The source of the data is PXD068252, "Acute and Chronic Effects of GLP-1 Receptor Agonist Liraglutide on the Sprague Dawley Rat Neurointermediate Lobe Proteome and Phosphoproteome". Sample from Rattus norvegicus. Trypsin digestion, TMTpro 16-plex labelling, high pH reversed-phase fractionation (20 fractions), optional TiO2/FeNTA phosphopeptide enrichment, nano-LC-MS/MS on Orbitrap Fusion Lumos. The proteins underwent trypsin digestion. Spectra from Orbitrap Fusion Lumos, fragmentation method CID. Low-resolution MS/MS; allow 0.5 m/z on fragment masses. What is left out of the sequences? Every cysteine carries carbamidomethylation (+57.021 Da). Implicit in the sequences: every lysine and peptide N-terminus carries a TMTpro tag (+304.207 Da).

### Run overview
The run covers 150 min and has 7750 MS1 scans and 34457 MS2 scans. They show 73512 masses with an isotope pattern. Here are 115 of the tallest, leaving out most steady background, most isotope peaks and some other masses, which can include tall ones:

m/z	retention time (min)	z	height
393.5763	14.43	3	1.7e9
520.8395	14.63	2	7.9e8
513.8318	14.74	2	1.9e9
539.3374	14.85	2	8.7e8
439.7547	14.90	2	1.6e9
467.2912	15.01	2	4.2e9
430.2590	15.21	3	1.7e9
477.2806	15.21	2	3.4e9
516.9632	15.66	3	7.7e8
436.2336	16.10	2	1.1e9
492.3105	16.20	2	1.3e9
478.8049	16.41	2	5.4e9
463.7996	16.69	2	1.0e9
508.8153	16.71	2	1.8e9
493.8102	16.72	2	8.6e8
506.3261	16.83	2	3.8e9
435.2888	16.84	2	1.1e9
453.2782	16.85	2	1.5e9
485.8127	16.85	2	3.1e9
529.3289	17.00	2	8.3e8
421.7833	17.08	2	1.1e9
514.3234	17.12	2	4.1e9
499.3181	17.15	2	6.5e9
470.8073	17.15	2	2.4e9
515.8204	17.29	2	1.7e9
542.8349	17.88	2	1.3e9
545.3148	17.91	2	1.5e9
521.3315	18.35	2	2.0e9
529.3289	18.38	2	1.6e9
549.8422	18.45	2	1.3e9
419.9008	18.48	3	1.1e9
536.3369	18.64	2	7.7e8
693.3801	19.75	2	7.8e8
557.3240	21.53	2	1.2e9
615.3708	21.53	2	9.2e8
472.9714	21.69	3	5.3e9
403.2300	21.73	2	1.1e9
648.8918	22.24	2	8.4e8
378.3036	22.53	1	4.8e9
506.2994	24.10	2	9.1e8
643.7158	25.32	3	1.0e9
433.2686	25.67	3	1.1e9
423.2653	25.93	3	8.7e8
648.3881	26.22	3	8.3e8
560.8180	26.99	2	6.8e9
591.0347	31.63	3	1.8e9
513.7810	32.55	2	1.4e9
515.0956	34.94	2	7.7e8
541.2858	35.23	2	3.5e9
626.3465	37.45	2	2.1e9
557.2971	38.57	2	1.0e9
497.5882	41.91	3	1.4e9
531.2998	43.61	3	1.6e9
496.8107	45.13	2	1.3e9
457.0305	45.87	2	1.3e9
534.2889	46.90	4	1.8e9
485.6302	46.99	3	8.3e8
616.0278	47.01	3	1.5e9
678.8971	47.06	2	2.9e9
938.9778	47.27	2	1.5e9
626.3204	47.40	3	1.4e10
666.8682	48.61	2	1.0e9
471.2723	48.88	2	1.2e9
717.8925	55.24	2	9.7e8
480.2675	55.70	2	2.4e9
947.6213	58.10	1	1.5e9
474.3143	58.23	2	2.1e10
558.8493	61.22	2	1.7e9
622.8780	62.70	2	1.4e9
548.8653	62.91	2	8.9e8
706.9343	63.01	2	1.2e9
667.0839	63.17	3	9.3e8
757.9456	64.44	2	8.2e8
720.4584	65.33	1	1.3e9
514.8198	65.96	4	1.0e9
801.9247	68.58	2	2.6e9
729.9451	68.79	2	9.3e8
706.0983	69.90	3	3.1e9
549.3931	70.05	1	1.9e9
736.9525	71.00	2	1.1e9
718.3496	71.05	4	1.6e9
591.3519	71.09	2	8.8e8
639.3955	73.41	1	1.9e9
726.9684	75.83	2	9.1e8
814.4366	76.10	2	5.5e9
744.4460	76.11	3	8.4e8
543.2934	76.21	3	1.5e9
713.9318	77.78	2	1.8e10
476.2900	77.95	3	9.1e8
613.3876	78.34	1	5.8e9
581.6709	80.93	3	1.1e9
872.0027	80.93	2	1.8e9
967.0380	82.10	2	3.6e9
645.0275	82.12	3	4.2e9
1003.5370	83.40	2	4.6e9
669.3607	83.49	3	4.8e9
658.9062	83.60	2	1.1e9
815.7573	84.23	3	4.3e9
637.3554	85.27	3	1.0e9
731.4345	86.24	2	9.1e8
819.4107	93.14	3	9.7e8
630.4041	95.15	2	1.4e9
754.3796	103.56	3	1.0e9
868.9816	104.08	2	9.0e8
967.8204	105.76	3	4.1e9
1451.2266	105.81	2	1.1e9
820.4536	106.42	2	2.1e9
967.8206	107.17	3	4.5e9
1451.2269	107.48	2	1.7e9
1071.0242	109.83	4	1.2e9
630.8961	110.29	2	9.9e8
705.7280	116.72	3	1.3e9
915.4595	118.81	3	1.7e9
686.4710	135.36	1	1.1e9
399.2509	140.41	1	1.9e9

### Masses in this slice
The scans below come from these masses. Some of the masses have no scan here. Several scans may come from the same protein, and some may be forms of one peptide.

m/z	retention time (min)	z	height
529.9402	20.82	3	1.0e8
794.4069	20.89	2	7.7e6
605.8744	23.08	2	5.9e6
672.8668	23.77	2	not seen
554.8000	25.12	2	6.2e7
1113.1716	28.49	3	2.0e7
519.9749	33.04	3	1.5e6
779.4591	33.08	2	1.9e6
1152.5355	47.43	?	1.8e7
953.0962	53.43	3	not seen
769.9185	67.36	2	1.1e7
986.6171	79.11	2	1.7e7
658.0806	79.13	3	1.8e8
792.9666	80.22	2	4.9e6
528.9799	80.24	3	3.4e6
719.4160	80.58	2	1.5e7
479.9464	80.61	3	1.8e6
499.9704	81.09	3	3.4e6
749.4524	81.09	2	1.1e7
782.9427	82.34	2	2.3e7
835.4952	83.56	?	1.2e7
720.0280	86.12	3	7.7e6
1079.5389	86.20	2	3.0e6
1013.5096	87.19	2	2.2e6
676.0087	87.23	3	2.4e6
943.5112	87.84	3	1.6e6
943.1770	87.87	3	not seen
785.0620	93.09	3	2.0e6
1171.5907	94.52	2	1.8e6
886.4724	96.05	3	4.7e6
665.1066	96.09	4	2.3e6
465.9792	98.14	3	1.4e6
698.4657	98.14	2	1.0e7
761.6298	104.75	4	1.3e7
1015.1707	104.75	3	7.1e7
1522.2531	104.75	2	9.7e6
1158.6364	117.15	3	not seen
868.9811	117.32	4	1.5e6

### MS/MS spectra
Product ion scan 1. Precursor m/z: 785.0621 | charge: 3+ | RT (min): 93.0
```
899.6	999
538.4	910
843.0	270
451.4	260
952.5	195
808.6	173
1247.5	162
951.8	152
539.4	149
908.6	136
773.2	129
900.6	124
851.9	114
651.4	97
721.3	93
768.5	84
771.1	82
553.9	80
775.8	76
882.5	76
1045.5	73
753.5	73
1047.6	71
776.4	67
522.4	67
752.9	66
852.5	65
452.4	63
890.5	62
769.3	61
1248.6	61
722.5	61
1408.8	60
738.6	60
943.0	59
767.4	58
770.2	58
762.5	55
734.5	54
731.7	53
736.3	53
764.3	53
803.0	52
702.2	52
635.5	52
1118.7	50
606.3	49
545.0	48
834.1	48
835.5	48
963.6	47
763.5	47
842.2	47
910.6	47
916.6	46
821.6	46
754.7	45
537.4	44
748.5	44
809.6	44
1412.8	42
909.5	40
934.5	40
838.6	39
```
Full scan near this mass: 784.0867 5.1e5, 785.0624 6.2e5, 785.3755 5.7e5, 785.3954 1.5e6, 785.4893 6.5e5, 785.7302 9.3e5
Sequence: ADN[Deamidated]FEYSDPVDGSISK
Estimated probability: 0.95
Alternatives: none
From: Phosphoglucomutase-1 (Pgm1, P38652)
Ions assigned: 451.4 (y1) | 452.4 (y1 isotope) | 538.4 (y2) | 539.4 (y2 isotope) | 553.9 (y8++) | 606.3 (b3) | 651.4 (y3) | 738.6 (y4) | 753.5 (b4) | 754.7 (b4 isotope) | 771.1 (b11-H2O++) | 808.6 (b12++) | 843.0 (b13-H2O++) | 851.9 (b13++) | 882.5 (b5) | 899.6 (b14-H2O++) | 908.6 (b14++) | 910.6 (y6) | 943.0 (b15-H2O++) | 951.8 (b15++) | 1045.5 (b6) | 1247.5 (b8) | 1248.6 (b8 isotope)

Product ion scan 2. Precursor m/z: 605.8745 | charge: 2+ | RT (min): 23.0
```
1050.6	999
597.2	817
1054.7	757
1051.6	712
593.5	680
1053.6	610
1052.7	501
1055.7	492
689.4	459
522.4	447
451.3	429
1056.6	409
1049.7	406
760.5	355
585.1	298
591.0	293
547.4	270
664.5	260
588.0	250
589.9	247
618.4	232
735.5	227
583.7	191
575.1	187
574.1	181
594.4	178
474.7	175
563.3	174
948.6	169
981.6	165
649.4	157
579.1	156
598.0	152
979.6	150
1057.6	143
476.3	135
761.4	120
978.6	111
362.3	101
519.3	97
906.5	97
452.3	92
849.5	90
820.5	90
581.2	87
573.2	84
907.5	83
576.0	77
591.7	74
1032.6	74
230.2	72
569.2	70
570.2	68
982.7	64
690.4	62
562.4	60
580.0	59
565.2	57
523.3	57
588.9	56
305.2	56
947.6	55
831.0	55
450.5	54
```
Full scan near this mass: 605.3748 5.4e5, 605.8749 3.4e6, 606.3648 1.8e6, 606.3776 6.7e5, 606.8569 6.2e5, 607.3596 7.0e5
Sequence: GNAAAAK
Estimated probability: 0.99
Alternatives: none
From: cAMP-dependent protein kinase catalytic subunit alpha (Prkaca, P27791)
Ions assigned: 362.3 (b1) | 451.3 (y1) | 452.3 (y1 isotope) | 476.3 (b2) | 519.3 (a3) | 522.4 (y2) | 523.3 (y2 isotope) | 547.4 (b3) | 593.5 (y3) | 594.4 (y3 isotope) | 597.2 (precursor-H2O++) | 618.4 (b4) | 664.5 (y4) | 689.4 (b5) | 690.4 (b5 isotope) | 735.5 (y5) | 760.5 (b6) | 761.4 (b6 isotope) | 849.5 (y6)

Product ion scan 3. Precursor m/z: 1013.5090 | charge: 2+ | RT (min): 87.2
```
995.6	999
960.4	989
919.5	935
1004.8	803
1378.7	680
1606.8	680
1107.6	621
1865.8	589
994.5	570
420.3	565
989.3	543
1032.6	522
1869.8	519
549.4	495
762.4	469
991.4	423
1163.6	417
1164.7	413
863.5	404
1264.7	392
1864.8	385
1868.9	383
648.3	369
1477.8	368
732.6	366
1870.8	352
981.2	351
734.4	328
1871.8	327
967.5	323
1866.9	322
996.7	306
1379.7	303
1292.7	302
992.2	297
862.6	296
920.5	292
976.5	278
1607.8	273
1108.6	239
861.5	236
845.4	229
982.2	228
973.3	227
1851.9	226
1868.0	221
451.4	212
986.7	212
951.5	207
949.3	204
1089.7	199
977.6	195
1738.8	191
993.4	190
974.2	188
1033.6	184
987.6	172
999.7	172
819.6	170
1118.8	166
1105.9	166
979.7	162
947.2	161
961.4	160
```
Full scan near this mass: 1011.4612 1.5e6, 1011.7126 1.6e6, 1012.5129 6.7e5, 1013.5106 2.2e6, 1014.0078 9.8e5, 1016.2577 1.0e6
Sequence: N[Deamidated]EVNTMLGQSTEELR
Estimated probability: 0.99
Alternatives: none
From: Apolipoprotein E (Apoe, P02650)
Ions assigned: 420.3 (b1) | 451.4 (y8-H2O++) | 549.4 (b2) | 648.3 (b3) | 734.4 (y6) | 762.4 (b4) | 845.4 (b5-H2O or y7-NH3) | 862.6 (y7) | 863.5 (b5) | 919.5 (y8) | 920.5 (y8 isotope) | 976.5 (b6-H2O) | 977.6 (b6-H2O isotope) | 994.5 (b6) | 1004.8 (precursor-H2O++) | 1032.6 (y9) | 1033.6 (y9 isotope) | 1089.7 (b7-H2O) | 1107.6 (b7) | 1108.6 (b7 isotope) | 1163.6 (y10) | 1264.7 (y11) | 1292.7 (b9) | 1378.7 (y12) | 1477.8 (y13) | 1606.8 (y14) | 1607.8 (y14 isotope) | 1738.8 (b13) | 1851.9 (b14)

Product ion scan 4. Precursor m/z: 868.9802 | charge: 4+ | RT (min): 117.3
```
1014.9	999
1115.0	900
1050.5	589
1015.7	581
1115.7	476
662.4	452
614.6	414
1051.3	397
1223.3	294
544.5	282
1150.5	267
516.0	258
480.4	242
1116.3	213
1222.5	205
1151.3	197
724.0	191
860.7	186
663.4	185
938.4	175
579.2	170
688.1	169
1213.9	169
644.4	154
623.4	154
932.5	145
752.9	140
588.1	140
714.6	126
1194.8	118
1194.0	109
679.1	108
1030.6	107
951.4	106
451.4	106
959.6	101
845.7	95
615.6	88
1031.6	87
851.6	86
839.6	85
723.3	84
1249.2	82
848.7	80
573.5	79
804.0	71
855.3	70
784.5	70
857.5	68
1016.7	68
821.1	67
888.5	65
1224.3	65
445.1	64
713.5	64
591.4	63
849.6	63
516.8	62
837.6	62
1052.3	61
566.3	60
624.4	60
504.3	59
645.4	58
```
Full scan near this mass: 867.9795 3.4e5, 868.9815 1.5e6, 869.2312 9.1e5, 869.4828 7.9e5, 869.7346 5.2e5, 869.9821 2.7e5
Sequence: AGASAPEAAGSAEAPLQYSLLLQHLVGDK
Estimated probability: 0.99
Alternatives: none
From: Mitochondrial import inner membrane translocase subunit Tim22 (Timm22, Q9JKW1)
Ions assigned: 451.4 (y1) | 504.3 (b3) | 566.3 (y2) | 573.5 (b4-H2O) | 591.4 (b4) | 623.4 (y3) | 624.4 (y3 isotope) | 644.4 (b5-H2O or y14+++) | 662.4 (b5) | 663.4 (b5 isotope) | 714.6 (b14-H2O++) | 723.3 (b14++) | 845.7 (y12++) | 888.5 (b7) | 959.6 (b8) | 1014.9 (y15++) | 1030.6 (b9) | 1031.6 (b9 isotope) | 1050.5 (y16++) | 1115.0 (y17++) | 1150.5 (y18++) | 1194.0 (y19++) | 1213.9 (y8) | 1222.5 (y20++)

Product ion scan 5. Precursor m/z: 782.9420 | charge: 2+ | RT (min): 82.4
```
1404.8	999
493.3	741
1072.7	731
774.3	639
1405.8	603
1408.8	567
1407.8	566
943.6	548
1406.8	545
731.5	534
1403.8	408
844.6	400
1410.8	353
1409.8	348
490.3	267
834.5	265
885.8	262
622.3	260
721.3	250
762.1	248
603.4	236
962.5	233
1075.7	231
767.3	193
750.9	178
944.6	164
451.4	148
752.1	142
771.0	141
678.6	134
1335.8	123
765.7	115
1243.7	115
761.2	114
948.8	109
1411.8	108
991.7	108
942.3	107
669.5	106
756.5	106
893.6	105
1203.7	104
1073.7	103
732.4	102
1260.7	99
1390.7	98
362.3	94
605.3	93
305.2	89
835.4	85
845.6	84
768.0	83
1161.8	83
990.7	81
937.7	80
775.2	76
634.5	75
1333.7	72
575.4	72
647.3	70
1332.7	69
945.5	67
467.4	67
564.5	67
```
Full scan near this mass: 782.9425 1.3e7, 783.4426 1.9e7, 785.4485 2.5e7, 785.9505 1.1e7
Sequence: GQLQLVEGNFR
Estimated probability: 0.99
Alternatives: none
From: Laminin subunit alpha-5 (Lama5, F1MAN8)
Ions assigned: 305.2 (y2-NH3) | 362.3 (b1) | 490.3 (b2) | 493.3 (y4) | 575.4 (a3) | 603.4 (b3) | 605.3 (y5-NH3) | 622.3 (y5) | 721.3 (y6) | 731.5 (b4) | 732.4 (b4 isotope) | 774.3 (precursor-H2O++) | 834.5 (y7) | 835.4 (y7 isotope) | 844.6 (b5) | 845.6 (b5 isotope) | 943.6 (b6) | 944.6 (b6 isotope) | 962.5 (y8) | 1072.7 (b7) | 1073.7 (b7 isotope) | 1075.7 (y9) | 1203.7 (y10) | 1243.7 (b9) | 1390.7 (b10)

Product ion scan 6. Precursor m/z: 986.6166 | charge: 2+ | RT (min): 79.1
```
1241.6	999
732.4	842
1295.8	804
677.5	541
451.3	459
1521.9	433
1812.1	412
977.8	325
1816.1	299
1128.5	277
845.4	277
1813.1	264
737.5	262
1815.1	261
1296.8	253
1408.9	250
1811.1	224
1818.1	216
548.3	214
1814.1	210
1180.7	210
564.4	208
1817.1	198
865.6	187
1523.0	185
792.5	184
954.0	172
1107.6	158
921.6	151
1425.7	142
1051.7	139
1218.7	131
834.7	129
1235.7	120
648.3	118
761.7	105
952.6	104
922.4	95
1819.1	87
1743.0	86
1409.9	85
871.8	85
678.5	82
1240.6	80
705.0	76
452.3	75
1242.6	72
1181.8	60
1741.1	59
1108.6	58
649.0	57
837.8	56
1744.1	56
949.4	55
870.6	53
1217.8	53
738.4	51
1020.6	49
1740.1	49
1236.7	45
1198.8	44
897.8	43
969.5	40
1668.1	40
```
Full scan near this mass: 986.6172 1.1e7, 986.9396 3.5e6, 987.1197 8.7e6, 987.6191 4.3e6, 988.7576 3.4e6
Sequence: KQSVEDILK
Estimated probability: 0.99
Alternatives: none
From: a variant or close relative of Phosphoglucomutase-1 (Pgm1, P38652)
Ions assigned: 451.3 (y1) | 452.3 (y1 isotope) | 564.4 (y2) | 677.5 (y3) | 678.5 (y3 isotope) | 705.0 (b7++) | 737.5 (b1) | 738.4 (b1 isotope) | 761.7 (b8++) | 792.5 (y4) | 865.6 (b2) | 921.6 (y5) | 922.4 (y5 isotope) | 952.6 (b3) | 977.8 (precursor-H2O++) | 1020.6 (y6) | 1051.7 (b4) | 1107.6 (y7) | 1108.6 (y7 isotope) | 1180.7 (b5) | 1181.8 (b5 isotope) | 1217.8 (y8-H2O) | 1218.7 (y8-NH3) | 1235.7 (y8) | 1236.7 (y8 isotope) | 1295.8 (b6) | 1296.8 (b6 isotope) | 1408.9 (b7) | 1409.9 (b7 isotope) | 1521.9 (b8) | 1523.0 (b8 isotope)

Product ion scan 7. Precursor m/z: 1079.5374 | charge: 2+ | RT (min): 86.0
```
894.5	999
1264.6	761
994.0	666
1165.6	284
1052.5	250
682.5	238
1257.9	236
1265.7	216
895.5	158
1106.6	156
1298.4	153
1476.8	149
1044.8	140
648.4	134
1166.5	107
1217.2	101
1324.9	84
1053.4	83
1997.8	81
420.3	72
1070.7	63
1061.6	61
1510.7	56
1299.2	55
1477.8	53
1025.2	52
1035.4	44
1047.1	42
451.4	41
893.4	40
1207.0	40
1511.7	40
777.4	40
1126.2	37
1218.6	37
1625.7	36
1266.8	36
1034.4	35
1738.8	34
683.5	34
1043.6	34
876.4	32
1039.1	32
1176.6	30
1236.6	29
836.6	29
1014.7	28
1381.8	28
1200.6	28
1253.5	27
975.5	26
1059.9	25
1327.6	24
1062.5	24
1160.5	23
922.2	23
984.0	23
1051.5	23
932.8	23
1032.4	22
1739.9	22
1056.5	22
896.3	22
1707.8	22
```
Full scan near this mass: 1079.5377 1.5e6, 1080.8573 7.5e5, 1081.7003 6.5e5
Sequence: DIDECDIVPDACK
Estimated probability: 0.99
Alternatives: none
From: EGF-containing fibulin-like extracellular matrix protein 1 (Efemp1, O35568)
Ions assigned: 420.3 (b1) | 451.4 (y1) | 648.4 (b3) | 682.5 (y3) | 683.5 (y3 isotope) | 777.4 (b4) | 876.4 (y5-H2O) | 894.5 (y5) | 895.5 (y5 isotope) | 975.5 (y6-H2O) | 1034.4 (b6-H2O) | 1035.4 (b6-NH3) | 1052.5 (b6) | 1053.4 (b6 isotope) | 1070.7 (precursor-H2O++) | 1106.6 (y7) | 1165.6 (b7) | 1166.5 (b7 isotope) | 1236.6 (a8) | 1264.6 (b8) | 1265.7 (b8 isotope) | 1381.8 (y9) | 1476.8 (b10) | 1477.8 (b10 isotope) | 1510.7 (y10) | 1511.7 (y10 isotope) | 1625.7 (y11) | 1707.8 (b12) | 1738.8 (y12) | 1739.9 (y12 isotope)

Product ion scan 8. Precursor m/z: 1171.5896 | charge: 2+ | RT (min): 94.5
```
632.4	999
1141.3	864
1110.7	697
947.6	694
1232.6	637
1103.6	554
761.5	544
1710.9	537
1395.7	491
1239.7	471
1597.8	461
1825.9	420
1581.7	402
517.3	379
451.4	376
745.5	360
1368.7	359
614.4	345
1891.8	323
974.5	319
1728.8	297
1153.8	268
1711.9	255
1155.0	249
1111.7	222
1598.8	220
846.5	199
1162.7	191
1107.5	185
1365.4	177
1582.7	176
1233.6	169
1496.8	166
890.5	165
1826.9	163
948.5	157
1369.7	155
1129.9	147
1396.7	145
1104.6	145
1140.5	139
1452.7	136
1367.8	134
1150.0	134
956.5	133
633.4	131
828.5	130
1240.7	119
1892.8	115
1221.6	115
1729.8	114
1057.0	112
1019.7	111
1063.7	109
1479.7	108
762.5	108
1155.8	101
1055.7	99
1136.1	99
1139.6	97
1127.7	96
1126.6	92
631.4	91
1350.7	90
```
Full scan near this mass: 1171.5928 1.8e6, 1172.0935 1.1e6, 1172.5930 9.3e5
Sequence: PDDITQEEYGEFYK
Estimated probability: 0.99
Alternatives: none
From: Heat shock protein HSP 90-beta (Hsp90ab1, P34058)
Ions assigned: 451.4 (y1) | 517.3 (b2) | 614.4 (y2) | 632.4 (b3) | 633.4 (b3 isotope) | 745.5 (b4) | 761.5 (y3) | 762.5 (y3 isotope) | 828.5 (b5-H2O) | 846.5 (b5) | 890.5 (y4) | 947.6 (y5) | 948.5 (y5 isotope) | 956.5 (b6-H2O) | 974.5 (b6) | 1103.6 (b7) | 1104.6 (b7 isotope) | 1110.7 (y6) | 1111.7 (y6 isotope) | 1162.7 (precursor-H2O++) | 1221.6 (y7-H2O) | 1232.6 (b8) | 1233.6 (b8 isotope) | 1239.7 (y7) | 1240.7 (y7 isotope) | 1350.7 (y8-H2O) | 1368.7 (y8) | 1369.7 (y8 isotope) | 1395.7 (b9) | 1396.7 (b9 isotope) | 1452.7 (b10) | 1479.7 (y9-NH3) | 1496.8 (y9) | 1581.7 (b11) | 1582.7 (b11 isotope) | 1597.8 (y10) | 1598.8 (y10 isotope) | 1710.9 (y11) | 1711.9 (y11 isotope) | 1728.8 (b12) | 1729.8 (b12 isotope) | 1825.9 (y12) | 1826.9 (y12 isotope) | 1891.8 (b13) | 1892.8 (b13 isotope)

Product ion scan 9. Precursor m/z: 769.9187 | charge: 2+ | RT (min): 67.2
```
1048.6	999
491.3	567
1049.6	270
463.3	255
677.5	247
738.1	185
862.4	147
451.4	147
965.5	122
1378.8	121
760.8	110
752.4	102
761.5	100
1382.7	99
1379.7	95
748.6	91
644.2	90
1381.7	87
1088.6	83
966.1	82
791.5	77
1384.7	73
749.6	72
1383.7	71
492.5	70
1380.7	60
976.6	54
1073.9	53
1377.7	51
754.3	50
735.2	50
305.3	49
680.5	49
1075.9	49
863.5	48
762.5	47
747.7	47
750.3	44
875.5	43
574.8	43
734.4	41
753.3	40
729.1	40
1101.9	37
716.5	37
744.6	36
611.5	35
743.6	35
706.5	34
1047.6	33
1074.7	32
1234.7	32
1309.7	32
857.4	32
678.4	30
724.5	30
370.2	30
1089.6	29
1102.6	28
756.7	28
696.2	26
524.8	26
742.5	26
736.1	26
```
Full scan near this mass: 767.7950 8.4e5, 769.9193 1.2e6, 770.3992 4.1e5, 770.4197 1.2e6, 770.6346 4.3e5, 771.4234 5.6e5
Sequence: WPCNPEK
Estimated probability: 0.75
Alternatives: none
From: Phosphoenolpyruvate carboxykinase [GTP], mitochondrial (Pck2, F1LQJ7), if the peptide is right
Ions assigned: 451.4 (y1) | 463.3 (a1) | 491.3 (b1) | 492.5 (b1 isotope) | 524.8 (y6++) | 677.5 (y3) | 678.4 (y3 isotope) | 748.6 (b3) | 760.8 (precursor-H2O++) | 791.5 (y4) | 862.4 (b4) | 863.5 (b4 isotope) | 1048.6 (y6) | 1049.6 (y6 isotope) | 1088.6 (b6) | 1089.6 (b6 isotope)

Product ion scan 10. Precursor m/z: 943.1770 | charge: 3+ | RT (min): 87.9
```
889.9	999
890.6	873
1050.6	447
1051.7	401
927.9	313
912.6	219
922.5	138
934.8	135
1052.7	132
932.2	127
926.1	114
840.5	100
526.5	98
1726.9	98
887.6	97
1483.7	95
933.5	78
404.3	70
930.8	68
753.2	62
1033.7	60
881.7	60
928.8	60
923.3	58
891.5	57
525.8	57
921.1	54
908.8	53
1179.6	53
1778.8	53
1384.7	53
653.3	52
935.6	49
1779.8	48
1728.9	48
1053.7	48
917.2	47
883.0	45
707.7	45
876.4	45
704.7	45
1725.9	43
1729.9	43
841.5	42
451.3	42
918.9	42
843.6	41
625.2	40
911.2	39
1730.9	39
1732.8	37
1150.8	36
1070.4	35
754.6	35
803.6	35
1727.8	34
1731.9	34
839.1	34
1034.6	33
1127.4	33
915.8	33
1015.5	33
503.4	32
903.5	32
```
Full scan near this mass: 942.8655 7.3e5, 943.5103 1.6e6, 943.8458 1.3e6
Sequence: ATTGAQVSNLGMENVPLSSTNK
Estimated probability: 0.60
Alternatives: none
From: Spermatogenesis associated, serine-rich 2 (Spats2, A0A8I6ANK6), if the peptide is right
Ions assigned: 451.3 (y1) | 525.8 (y7++) | 840.5 (y5) | 841.5 (y5 isotope) | 889.9 (b15++) | 933.5 (b7) | 1050.6 (y7)

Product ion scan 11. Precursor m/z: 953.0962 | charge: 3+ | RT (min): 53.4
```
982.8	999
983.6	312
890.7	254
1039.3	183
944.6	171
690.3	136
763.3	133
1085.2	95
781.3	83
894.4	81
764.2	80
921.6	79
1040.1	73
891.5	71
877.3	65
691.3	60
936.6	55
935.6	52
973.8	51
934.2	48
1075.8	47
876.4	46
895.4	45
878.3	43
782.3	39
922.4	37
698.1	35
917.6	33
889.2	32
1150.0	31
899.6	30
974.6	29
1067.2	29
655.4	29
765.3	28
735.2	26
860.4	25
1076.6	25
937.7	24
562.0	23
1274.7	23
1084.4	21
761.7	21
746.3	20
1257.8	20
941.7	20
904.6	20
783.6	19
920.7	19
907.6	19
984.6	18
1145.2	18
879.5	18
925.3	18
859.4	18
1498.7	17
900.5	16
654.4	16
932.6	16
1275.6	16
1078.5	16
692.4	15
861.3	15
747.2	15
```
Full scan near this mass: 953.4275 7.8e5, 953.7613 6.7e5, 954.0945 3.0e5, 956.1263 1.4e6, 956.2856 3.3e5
Sequence: unidentified

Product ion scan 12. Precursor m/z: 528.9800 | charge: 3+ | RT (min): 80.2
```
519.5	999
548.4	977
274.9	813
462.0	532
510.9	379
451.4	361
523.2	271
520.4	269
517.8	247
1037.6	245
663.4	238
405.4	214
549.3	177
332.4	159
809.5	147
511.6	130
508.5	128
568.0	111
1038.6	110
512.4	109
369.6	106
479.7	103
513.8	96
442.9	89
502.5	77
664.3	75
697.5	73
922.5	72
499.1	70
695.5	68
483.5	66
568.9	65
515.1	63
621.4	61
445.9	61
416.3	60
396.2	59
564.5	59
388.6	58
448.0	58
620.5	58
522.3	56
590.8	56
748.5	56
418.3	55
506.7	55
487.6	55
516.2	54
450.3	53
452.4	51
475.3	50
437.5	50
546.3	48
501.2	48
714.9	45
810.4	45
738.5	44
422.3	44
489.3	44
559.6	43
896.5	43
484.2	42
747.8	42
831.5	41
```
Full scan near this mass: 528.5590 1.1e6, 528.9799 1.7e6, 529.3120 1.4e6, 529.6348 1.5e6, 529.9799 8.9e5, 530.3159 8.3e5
Sequence: LNYNLDPK
Estimated probability: 0.99
Alternatives: none
From: Synaptotagmin-like protein 2 (Sytl2, A0A8I6AM63)
Ions assigned: 274.9 (y2++) | 332.4 (y3++) | 405.4 (b4++) | 418.3 (b1) | 445.9 (y5++) | 451.4 (y1) | 452.4 (y1 isotope) | 462.0 (b5++) | 519.5 (b6++) | 523.2 (precursor-H2O+++) | 548.4 (y2) | 549.3 (y2 isotope) | 568.0 (b7++) | 663.4 (y3) | 664.3 (y3 isotope) | 695.5 (b3) | 809.5 (b4) | 810.4 (b4 isotope) | 922.5 (b5) | 1037.6 (b6) | 1038.6 (b6 isotope)

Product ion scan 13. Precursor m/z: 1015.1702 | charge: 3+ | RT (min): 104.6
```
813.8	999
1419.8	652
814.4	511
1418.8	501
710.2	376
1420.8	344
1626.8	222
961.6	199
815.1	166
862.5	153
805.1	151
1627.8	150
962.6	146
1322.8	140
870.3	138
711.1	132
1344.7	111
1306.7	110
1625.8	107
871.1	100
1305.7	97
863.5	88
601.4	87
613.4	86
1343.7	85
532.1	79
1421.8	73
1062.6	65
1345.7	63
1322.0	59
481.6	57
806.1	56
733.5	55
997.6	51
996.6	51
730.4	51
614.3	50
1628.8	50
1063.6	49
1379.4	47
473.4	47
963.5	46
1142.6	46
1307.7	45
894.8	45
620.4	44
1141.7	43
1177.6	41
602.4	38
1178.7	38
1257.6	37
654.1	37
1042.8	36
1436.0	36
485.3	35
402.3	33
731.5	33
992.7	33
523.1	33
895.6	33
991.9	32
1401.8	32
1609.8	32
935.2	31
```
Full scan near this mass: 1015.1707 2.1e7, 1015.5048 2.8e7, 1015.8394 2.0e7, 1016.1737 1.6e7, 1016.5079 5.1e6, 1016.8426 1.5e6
Sequence: EGELEVTDQLPGQSDQPWEQALNR
Estimated probability: 0.99
Alternatives: none
From: Apolipoprotein E (Apoe, P02650)
Ions assigned: 402.3 (y3) | 601.4 (y5) | 620.4 (b3) | 730.4 (y6) | 733.5 (b4) | 813.8 (y14++) | 862.5 (b5) | 863.5 (b5 isotope) | 870.3 (y15++) | 961.6 (b6) | 962.6 (b6 isotope) | 996.6 (y8-NH3) | 1062.6 (b7) | 1063.6 (b7 isotope) | 1141.7 (y9) | 1177.6 (b8) | 1178.7 (b8 isotope) | 1305.7 (b9 or y23++) | 1343.7 (y11) | 1401.8 (b10-NH3) | 1418.8 (b10) | 1625.8 (y14)

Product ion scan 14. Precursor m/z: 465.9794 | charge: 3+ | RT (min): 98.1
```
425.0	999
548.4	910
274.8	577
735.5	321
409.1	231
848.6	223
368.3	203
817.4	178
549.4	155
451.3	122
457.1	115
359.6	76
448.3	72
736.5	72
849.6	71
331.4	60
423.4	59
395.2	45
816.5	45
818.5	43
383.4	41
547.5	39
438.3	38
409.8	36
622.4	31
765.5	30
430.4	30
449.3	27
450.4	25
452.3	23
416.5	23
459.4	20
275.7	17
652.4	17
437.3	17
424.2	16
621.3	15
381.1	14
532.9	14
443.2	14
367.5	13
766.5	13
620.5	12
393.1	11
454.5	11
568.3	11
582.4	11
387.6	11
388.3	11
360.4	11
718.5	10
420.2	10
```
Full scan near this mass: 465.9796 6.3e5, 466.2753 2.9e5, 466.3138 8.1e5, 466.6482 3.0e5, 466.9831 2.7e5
Sequence: GFILLPK
Estimated probability: 0.90
Alternatives: none
From: Coronin-7 (Coro7, O35828)
Ions assigned: 274.8 (y2++) | 331.4 (y3++) | 368.3 (b4++) | 425.0 (b5++) | 451.3 (y1) | 452.3 (y1 isotope) | 548.4 (y2) | 549.4 (y2 isotope) | 622.4 (b3) | 735.5 (b4) | 736.5 (b4 isotope) | 848.6 (b5) | 849.6 (b5 isotope)

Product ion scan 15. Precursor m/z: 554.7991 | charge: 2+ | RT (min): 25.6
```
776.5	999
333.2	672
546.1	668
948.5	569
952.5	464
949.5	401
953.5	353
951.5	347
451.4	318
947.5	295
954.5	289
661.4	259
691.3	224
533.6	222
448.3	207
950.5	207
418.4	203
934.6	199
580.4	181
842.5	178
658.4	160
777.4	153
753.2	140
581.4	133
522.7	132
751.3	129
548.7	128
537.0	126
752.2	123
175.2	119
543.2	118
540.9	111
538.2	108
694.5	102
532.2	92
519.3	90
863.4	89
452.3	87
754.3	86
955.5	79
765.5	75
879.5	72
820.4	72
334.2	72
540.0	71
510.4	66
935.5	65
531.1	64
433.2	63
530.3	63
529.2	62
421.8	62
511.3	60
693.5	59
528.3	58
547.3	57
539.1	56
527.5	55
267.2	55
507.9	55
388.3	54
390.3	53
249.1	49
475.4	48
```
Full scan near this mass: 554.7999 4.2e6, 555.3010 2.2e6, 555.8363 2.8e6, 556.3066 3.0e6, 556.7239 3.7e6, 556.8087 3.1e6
Sequence: LGGEDSAR
Estimated probability: 0.99
Alternatives: none
From: Phosphoenolpyruvate carboxykinase [GTP], mitochondrial (Pck2, F1LQJ7)
Ions assigned: 175.2 (y1) | 333.2 (y3) | 390.3 (a1) | 418.4 (b1) | 448.3 (y4) | 475.4 (b2) | 546.1 (precursor-H2O++) | 661.4 (b4) | 691.3 (y7) | 776.5 (b5) | 777.4 (b5 isotope) | 863.4 (b6) | 934.6 (b7) | 935.5 (b7 isotope)

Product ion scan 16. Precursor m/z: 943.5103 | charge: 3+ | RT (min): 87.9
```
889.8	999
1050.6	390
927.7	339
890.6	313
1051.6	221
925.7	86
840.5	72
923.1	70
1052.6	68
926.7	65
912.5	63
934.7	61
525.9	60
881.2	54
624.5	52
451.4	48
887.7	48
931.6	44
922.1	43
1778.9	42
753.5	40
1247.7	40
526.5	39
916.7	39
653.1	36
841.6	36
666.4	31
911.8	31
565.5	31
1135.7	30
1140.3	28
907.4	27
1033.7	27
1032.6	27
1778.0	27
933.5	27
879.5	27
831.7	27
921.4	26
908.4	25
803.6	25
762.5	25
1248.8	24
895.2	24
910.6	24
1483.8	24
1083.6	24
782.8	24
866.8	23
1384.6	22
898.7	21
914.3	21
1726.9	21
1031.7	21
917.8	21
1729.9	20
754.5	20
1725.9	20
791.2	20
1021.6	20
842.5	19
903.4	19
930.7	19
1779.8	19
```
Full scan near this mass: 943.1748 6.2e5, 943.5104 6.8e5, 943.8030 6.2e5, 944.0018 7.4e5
Sequence: ATTGAQVSNLGMENVPLSSTNK at M+1
Estimated probability: 0.90
Alternatives: none
From: Spermatogenesis associated, serine-rich 2 (Spats2, A0A8I6ANK6)
Ions assigned: 451.4 (y1) | 525.9 (y7++) | 565.5 (y2) | 653.1 (b11++) | 666.4 (y3) | 753.5 (y4) | 754.5 (y4 isotope) | 762.5 (y11++) | 840.5 (y5) | 841.6 (y5 isotope) | 889.8 (b15++) | 933.5 (b7) | 1032.6 (y7-H2O) | 1033.7 (y7-NH3) | 1050.6 (y7) | 1051.6 (y7 isotope) | 1247.7 (b10) | 1248.8 (b10 isotope) | 1778.0 (b15)

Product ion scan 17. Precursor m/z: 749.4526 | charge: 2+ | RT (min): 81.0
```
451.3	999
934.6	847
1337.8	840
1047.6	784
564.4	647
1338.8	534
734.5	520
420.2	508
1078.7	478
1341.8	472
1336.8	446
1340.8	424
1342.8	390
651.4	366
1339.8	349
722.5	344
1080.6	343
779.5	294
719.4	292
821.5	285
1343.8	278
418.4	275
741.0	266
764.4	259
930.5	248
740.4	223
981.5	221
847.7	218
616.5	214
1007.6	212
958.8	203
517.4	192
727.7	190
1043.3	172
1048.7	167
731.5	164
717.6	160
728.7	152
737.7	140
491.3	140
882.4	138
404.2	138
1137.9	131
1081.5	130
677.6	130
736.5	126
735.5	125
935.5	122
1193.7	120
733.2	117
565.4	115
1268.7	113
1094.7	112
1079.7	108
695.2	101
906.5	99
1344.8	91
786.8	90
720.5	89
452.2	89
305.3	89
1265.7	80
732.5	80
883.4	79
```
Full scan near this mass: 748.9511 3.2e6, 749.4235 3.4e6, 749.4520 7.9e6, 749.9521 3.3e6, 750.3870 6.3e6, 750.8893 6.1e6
Sequence: DACLGIIK
Estimated probability: 0.99
Alternatives: none
From: Ubiquitin-protein ligase E3C (Ube3c, D3ZHB7)
Ions assigned: 420.2 (b1) | 451.3 (y1) | 452.2 (y1 isotope) | 491.3 (b2) | 564.4 (y2) | 565.4 (y2 isotope) | 651.4 (b3) | 677.6 (y3) | 734.5 (y4) | 735.5 (y4 isotope) | 736.5 (a4) | 740.4 (precursor-H2O++) | 764.4 (b4) | 821.5 (b5) | 847.7 (y5) | 906.5 (a6) | 934.6 (b6) | 935.5 (b6 isotope) | 1007.6 (y6) | 1047.6 (b7) | 1048.7 (b7 isotope) | 1078.7 (y7) | 1079.7 (y7 isotope)

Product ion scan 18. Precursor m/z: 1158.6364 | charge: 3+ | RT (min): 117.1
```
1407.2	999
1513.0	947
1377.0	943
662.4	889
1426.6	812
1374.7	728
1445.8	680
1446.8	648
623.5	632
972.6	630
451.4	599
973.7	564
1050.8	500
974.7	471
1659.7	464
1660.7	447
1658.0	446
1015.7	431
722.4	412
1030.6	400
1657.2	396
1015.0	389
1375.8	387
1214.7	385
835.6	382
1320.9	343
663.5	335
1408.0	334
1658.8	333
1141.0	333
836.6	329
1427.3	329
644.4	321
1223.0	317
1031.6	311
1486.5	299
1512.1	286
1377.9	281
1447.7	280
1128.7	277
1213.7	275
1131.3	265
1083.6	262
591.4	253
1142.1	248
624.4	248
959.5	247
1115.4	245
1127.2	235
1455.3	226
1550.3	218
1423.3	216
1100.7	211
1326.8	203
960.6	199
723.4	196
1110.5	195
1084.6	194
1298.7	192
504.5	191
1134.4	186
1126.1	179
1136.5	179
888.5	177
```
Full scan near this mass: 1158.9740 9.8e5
Against scan 4, this peptide measures about 1.00 Da heavier. Recurring here: that scan's b8, b9, y1, y3, y8, y16++, y17++ and y20++.
Sequence: AGASAPEAAGSAEAPLQ[Deamidated]YSLLLQHLVGDK
Estimated probability: 0.75
Alternatives: AGASAPEAAGSAEAPLQYSLLLQHLVGDK at M+1, 0.10
From: Mitochondrial import inner membrane translocase subunit Tim22 (Timm22, Q9JKW1)
Ions assigned, assuming the first: 451.4 (y1) | 504.5 (b3) | 591.4 (b4) | 623.5 (y3) | 624.4 (y3 isotope) | 644.4 (b5-H2O) | 662.4 (b5) | 663.5 (b5 isotope) | 722.4 (y4) | 835.6 (y5) | 888.5 (b7) | 959.5 (b8) | 972.6 (y6) | 1015.0 (y15++ or y27+++) | 1030.6 (b9) | 1031.6 (b9 isotope) | 1050.8 (y16++) | 1083.6 (y7-NH3) | 1084.6 (y7-NH3 isotope) | 1100.7 (y7) | 1115.4 (y17++) | 1131.3 (b21++) | 1213.7 (y8) | 1223.0 (y20++) | 1326.8 (y9) | 1374.7 (b13) | 1375.8 (b13 isotope) | 1377.0 (b25++) | 1407.2 (y24++) | 1426.6 (b26++) | 1445.8 (b14) | 1446.8 (b14 isotope) | 1455.3 (b27++) | 1550.3 (y28++)

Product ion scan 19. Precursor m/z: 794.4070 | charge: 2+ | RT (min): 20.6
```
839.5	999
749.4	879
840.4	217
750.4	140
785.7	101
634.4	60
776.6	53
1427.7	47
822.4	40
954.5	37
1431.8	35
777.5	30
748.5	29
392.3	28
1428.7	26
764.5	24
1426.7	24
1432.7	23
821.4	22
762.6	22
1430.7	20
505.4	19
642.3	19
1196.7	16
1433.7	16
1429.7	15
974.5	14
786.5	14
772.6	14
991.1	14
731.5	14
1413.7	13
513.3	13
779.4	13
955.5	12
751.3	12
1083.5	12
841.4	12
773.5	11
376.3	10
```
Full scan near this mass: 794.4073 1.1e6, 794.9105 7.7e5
Sequence: SLEDPQTHSNR
Estimated probability: 0.99
Alternatives: none
From: Heat shock protein HSP 90-beta (Hsp90ab1, P34058)
Ions assigned: 376.3 (y3) | 392.3 (b1) | 505.4 (b2) | 513.3 (y4) | 634.4 (b3) | 731.5 (b4-H2O) | 749.4 (b4) | 750.4 (b4 isotope) | 785.7 (precursor-H2O++) | 821.4 (y7-H2O) | 822.4 (y7-NH3) | 839.5 (y7) | 840.4 (y7 isotope) | 954.5 (y8) | 955.5 (y8 isotope) | 974.5 (b6) | 1413.7 (b10)

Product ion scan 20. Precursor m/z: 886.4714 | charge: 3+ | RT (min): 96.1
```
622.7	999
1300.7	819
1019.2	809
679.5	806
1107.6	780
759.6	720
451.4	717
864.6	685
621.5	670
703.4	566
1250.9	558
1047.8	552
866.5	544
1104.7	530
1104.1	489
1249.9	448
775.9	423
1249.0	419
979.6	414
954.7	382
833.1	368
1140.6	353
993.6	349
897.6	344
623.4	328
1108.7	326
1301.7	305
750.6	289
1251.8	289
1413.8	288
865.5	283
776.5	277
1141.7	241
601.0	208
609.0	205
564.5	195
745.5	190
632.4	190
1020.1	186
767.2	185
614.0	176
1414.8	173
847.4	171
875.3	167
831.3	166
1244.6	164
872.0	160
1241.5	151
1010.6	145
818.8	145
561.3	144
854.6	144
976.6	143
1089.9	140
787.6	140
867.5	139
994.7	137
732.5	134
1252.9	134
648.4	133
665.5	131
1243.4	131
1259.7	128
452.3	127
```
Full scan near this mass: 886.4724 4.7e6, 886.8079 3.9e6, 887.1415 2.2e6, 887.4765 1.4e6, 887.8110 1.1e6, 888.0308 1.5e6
Sequence: ANAAAYLQHLCFENEGIK
Estimated probability: 0.99
Alternatives: none
From: Splicing regulator ARVCF (Arvcf, B4F7F3)
Ions assigned: 451.4 (y1) | 452.3 (y1 isotope) | 561.3 (b3) | 564.5 (y2) | 614.0 (b9-H2O++) | 621.5 (y3) | 622.7 (b9++) | 632.4 (b4) | 679.5 (b10++) | 703.4 (b5) | 732.5 (y4-H2O) | 750.6 (y4 or b11-H2O++) | 759.6 (b11++) | 775.9 (y10++) | 833.1 (b12++) | 864.6 (y5) | 865.5 (y5 isotope) | 866.5 (b6) | 867.5 (b6 isotope) | 897.6 (b13++) | 954.7 (b14++) | 976.6 (y6-NH3) | 979.6 (b7) | 993.6 (y6) | 994.7 (y6 isotope) | 1019.2 (b15++) | 1047.8 (b16++) | 1104.1 (b17++) | 1107.6 (b8) | 1108.7 (b8 isotope) | 1140.6 (y7) | 1244.6 (b9) | 1300.7 (y8) | 1301.7 (y8 isotope) | 1413.8 (y9) | 1414.8 (y9 isotope)

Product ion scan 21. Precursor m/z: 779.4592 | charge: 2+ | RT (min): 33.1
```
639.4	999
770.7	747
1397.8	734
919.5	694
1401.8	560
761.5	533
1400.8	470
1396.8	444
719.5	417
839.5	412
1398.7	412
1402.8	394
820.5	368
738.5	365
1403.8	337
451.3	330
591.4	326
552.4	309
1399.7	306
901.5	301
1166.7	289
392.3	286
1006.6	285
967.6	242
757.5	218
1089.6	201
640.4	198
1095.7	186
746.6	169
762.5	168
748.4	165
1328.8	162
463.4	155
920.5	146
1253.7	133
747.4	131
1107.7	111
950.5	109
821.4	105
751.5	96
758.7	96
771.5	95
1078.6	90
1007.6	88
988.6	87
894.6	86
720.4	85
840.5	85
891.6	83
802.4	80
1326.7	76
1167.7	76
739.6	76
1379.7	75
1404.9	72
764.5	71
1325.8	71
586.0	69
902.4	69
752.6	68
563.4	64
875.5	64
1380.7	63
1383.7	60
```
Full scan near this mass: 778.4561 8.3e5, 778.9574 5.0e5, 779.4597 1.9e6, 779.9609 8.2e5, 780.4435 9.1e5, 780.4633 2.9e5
Sequence: SAQQTVSTK
Estimated probability: 0.99
Alternatives: none
From: Mediator of RNA polymerase II transcription subunit 6 (Med6, A0ABZ3NNJ8)
Ions assigned: 392.3 (b1) | 451.3 (y1) | 463.4 (b2) | 552.4 (y2) | 563.4 (a3) | 591.4 (b3) | 639.4 (y3) | 640.4 (y3 isotope) | 719.5 (b4) | 720.4 (b4 isotope) | 738.5 (y4) | 739.6 (y4 isotope) | 770.7 (precursor-H2O++) | 802.4 (b5-H2O) | 820.5 (b5) | 821.4 (b5 isotope) | 839.5 (y5) | 840.5 (y5 isotope) | 891.6 (a6) | 919.5 (b6) | 920.5 (b6 isotope) | 950.5 (y6-NH3) | 967.6 (y6) | 988.6 (b7-H2O) | 1006.6 (b7) | 1007.6 (b7 isotope) | 1078.6 (y7-NH3) | 1089.6 (b8-H2O) | 1095.7 (y7) | 1107.7 (b8) | 1166.7 (y8) | 1167.7 (y8 isotope)

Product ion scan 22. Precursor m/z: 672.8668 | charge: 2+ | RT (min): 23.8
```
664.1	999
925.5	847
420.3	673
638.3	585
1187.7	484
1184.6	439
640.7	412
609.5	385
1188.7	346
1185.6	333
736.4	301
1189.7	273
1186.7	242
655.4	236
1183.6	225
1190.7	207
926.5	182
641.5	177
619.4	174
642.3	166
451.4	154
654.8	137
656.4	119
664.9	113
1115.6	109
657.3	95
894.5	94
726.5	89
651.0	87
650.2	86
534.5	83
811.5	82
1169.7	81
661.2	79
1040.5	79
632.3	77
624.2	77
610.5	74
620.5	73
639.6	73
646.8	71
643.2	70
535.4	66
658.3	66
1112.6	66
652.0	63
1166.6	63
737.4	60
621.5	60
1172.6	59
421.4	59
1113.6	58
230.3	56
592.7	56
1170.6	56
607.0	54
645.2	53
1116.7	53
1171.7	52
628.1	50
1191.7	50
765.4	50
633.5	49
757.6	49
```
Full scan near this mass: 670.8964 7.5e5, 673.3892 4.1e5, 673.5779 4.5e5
Sequence: N[Deamidated]NSDSAK
Estimated probability: 0.90
Alternatives: none
From: Adhesion G-protein coupled receptor G1 (Adgrg1, Q8K3V3)
Ions assigned: 420.3 (b1) | 421.4 (b1 isotope) | 451.4 (y1) | 534.5 (b2) | 609.5 (y3) | 610.5 (y3 isotope) | 664.1 (precursor-H2O++) | 736.4 (b4) | 737.4 (b4 isotope) | 811.5 (y5) | 894.5 (b6) | 925.5 (y6) | 926.5 (y6 isotope)

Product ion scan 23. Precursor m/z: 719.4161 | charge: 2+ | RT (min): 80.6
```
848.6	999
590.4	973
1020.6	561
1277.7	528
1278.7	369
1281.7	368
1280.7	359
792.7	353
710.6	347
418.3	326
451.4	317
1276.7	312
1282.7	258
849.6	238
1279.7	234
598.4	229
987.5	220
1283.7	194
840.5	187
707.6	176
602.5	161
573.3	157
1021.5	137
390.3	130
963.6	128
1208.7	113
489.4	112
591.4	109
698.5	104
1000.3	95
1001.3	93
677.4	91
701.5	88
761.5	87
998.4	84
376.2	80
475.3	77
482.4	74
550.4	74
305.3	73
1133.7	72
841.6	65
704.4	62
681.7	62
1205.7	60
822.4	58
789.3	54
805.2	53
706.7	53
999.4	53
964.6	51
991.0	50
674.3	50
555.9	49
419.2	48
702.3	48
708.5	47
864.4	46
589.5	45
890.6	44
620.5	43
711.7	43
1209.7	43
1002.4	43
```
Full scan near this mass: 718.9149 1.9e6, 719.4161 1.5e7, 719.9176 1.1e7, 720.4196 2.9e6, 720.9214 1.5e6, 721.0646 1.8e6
Sequence: IGN[Deamidated]SYFK
Estimated probability: 0.99
Alternatives: none
From: Stress-induced-phosphoprotein 1 (Stip1, O35814)
Ions assigned: 390.3 (a1) | 418.3 (b1) | 419.2 (b1 isotope) | 451.4 (y1) | 475.3 (b2) | 482.4 (y5++) | 573.3 (b3-NH3) | 590.4 (b3) | 591.4 (b3 isotope) | 598.4 (y2) | 677.4 (b4) | 710.6 (precursor-H2O++) | 761.5 (y3) | 822.4 (b5-H2O) | 840.5 (b5) | 841.6 (b5 isotope) | 848.6 (y4) | 849.6 (y4 isotope) | 963.6 (y5) | 964.6 (y5 isotope) | 987.5 (b6) | 1020.6 (y6) | 1021.5 (y6 isotope)

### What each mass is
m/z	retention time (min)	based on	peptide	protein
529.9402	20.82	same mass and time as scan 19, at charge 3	SLEDPQTHSNR	Hsp90ab1
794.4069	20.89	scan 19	SLEDPQTHSNR	Hsp90ab1
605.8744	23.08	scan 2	GNAAAAK	Prkaca
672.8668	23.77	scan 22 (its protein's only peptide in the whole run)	N[Deamidated]NSDSAK	Adgrg1 (rests on one peptide)
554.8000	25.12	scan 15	LGGEDSAR	Pck2
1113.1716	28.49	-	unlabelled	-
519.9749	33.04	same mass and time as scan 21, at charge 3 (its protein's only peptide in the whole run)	SAQQTVSTK	Med6 (rests on one peptide)
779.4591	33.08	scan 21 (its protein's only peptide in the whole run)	SAQQTVSTK	Med6 (rests on one peptide)
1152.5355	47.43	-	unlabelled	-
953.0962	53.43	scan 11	unlabelled	-
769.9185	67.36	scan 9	WPCNPEK (uncertain)	Pck2, if the peptide is right
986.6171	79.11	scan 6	KQSVEDILK	a variant or close relative of Pgm1
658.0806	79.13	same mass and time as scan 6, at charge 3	KQSVEDILK	a variant or close relative of Pgm1
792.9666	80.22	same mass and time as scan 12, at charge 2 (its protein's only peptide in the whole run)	LNYNLDPK	Sytl2 (rests on one peptide)
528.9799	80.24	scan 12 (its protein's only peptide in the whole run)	LNYNLDPK	Sytl2 (rests on one peptide)
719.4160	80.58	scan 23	IGN[Deamidated]SYFK	Stip1
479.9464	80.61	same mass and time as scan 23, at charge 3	IGN[Deamidated]SYFK	Stip1
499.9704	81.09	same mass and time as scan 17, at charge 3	DACLGIIK	Ube3c
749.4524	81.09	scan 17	DACLGIIK	Ube3c
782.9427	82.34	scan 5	GQLQLVEGNFR	Lama5
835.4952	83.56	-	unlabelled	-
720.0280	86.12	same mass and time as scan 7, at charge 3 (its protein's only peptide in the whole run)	DIDECDIVPDACK	Efemp1 (rests on one peptide)
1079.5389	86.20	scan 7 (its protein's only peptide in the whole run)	DIDECDIVPDACK	Efemp1 (rests on one peptide)
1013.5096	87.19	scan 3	N[Deamidated]EVNTMLGQSTEELR	Apoe
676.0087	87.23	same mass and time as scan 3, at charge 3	N[Deamidated]EVNTMLGQSTEELR	Apoe
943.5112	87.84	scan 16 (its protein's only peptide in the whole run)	ATTGAQVSNLGMENVPLSSTNK at M+1	Spats2 (rests on one peptide)
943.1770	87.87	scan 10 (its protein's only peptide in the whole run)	ATTGAQVSNLGMENVPLSSTNK (uncertain)	Spats2, if the peptide is right (rests on one peptide)
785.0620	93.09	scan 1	ADN[Deamidated]FEYSDPVDGSISK	Pgm1
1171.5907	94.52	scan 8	PDDITQEEYGEFYK	Hsp90ab1
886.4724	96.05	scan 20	ANAAAYLQHLCFENEGIK	Arvcf
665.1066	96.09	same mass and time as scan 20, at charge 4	ANAAAYLQHLCFENEGIK	Arvcf
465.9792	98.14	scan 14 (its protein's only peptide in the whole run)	GFILLPK	Coro7 (rests on one peptide)
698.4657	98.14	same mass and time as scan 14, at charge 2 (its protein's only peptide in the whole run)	GFILLPK	Coro7 (rests on one peptide)
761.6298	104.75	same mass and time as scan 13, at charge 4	EGELEVTDQLPGQSDQPWEQALNR	Apoe
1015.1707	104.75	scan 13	EGELEVTDQLPGQSDQPWEQALNR	Apoe
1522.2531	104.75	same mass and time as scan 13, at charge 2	EGELEVTDQLPGQSDQPWEQALNR	Apoe
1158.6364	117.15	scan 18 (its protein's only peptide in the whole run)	AGASAPEAAGSAEAPLQ[Deamidated]YSLLLQHLVGDK (modification uncertain)	Timm22 (rests on one peptide)
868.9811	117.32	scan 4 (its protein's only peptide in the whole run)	AGASAPEAAGSAEAPLQYSLLLQHLVGDK	Timm22 (rests on one peptide)

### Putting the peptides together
- Scans 1 and 6: 2 peptides of Phosphoglucomutase-1 (Pgm1, P38652) or of its close relatives.
- Scans 3 and 13: 2 peptides of Apolipoprotein E (Apoe, P02650). These scans cover residues 19-42 and 130-144 of its 312 residues.
- Scans 8 and 19: 2 peptides of Heat shock protein HSP 90-beta (Hsp90ab1, P34058). These scans cover residues 293-306 and 669-679 of its 724 residues.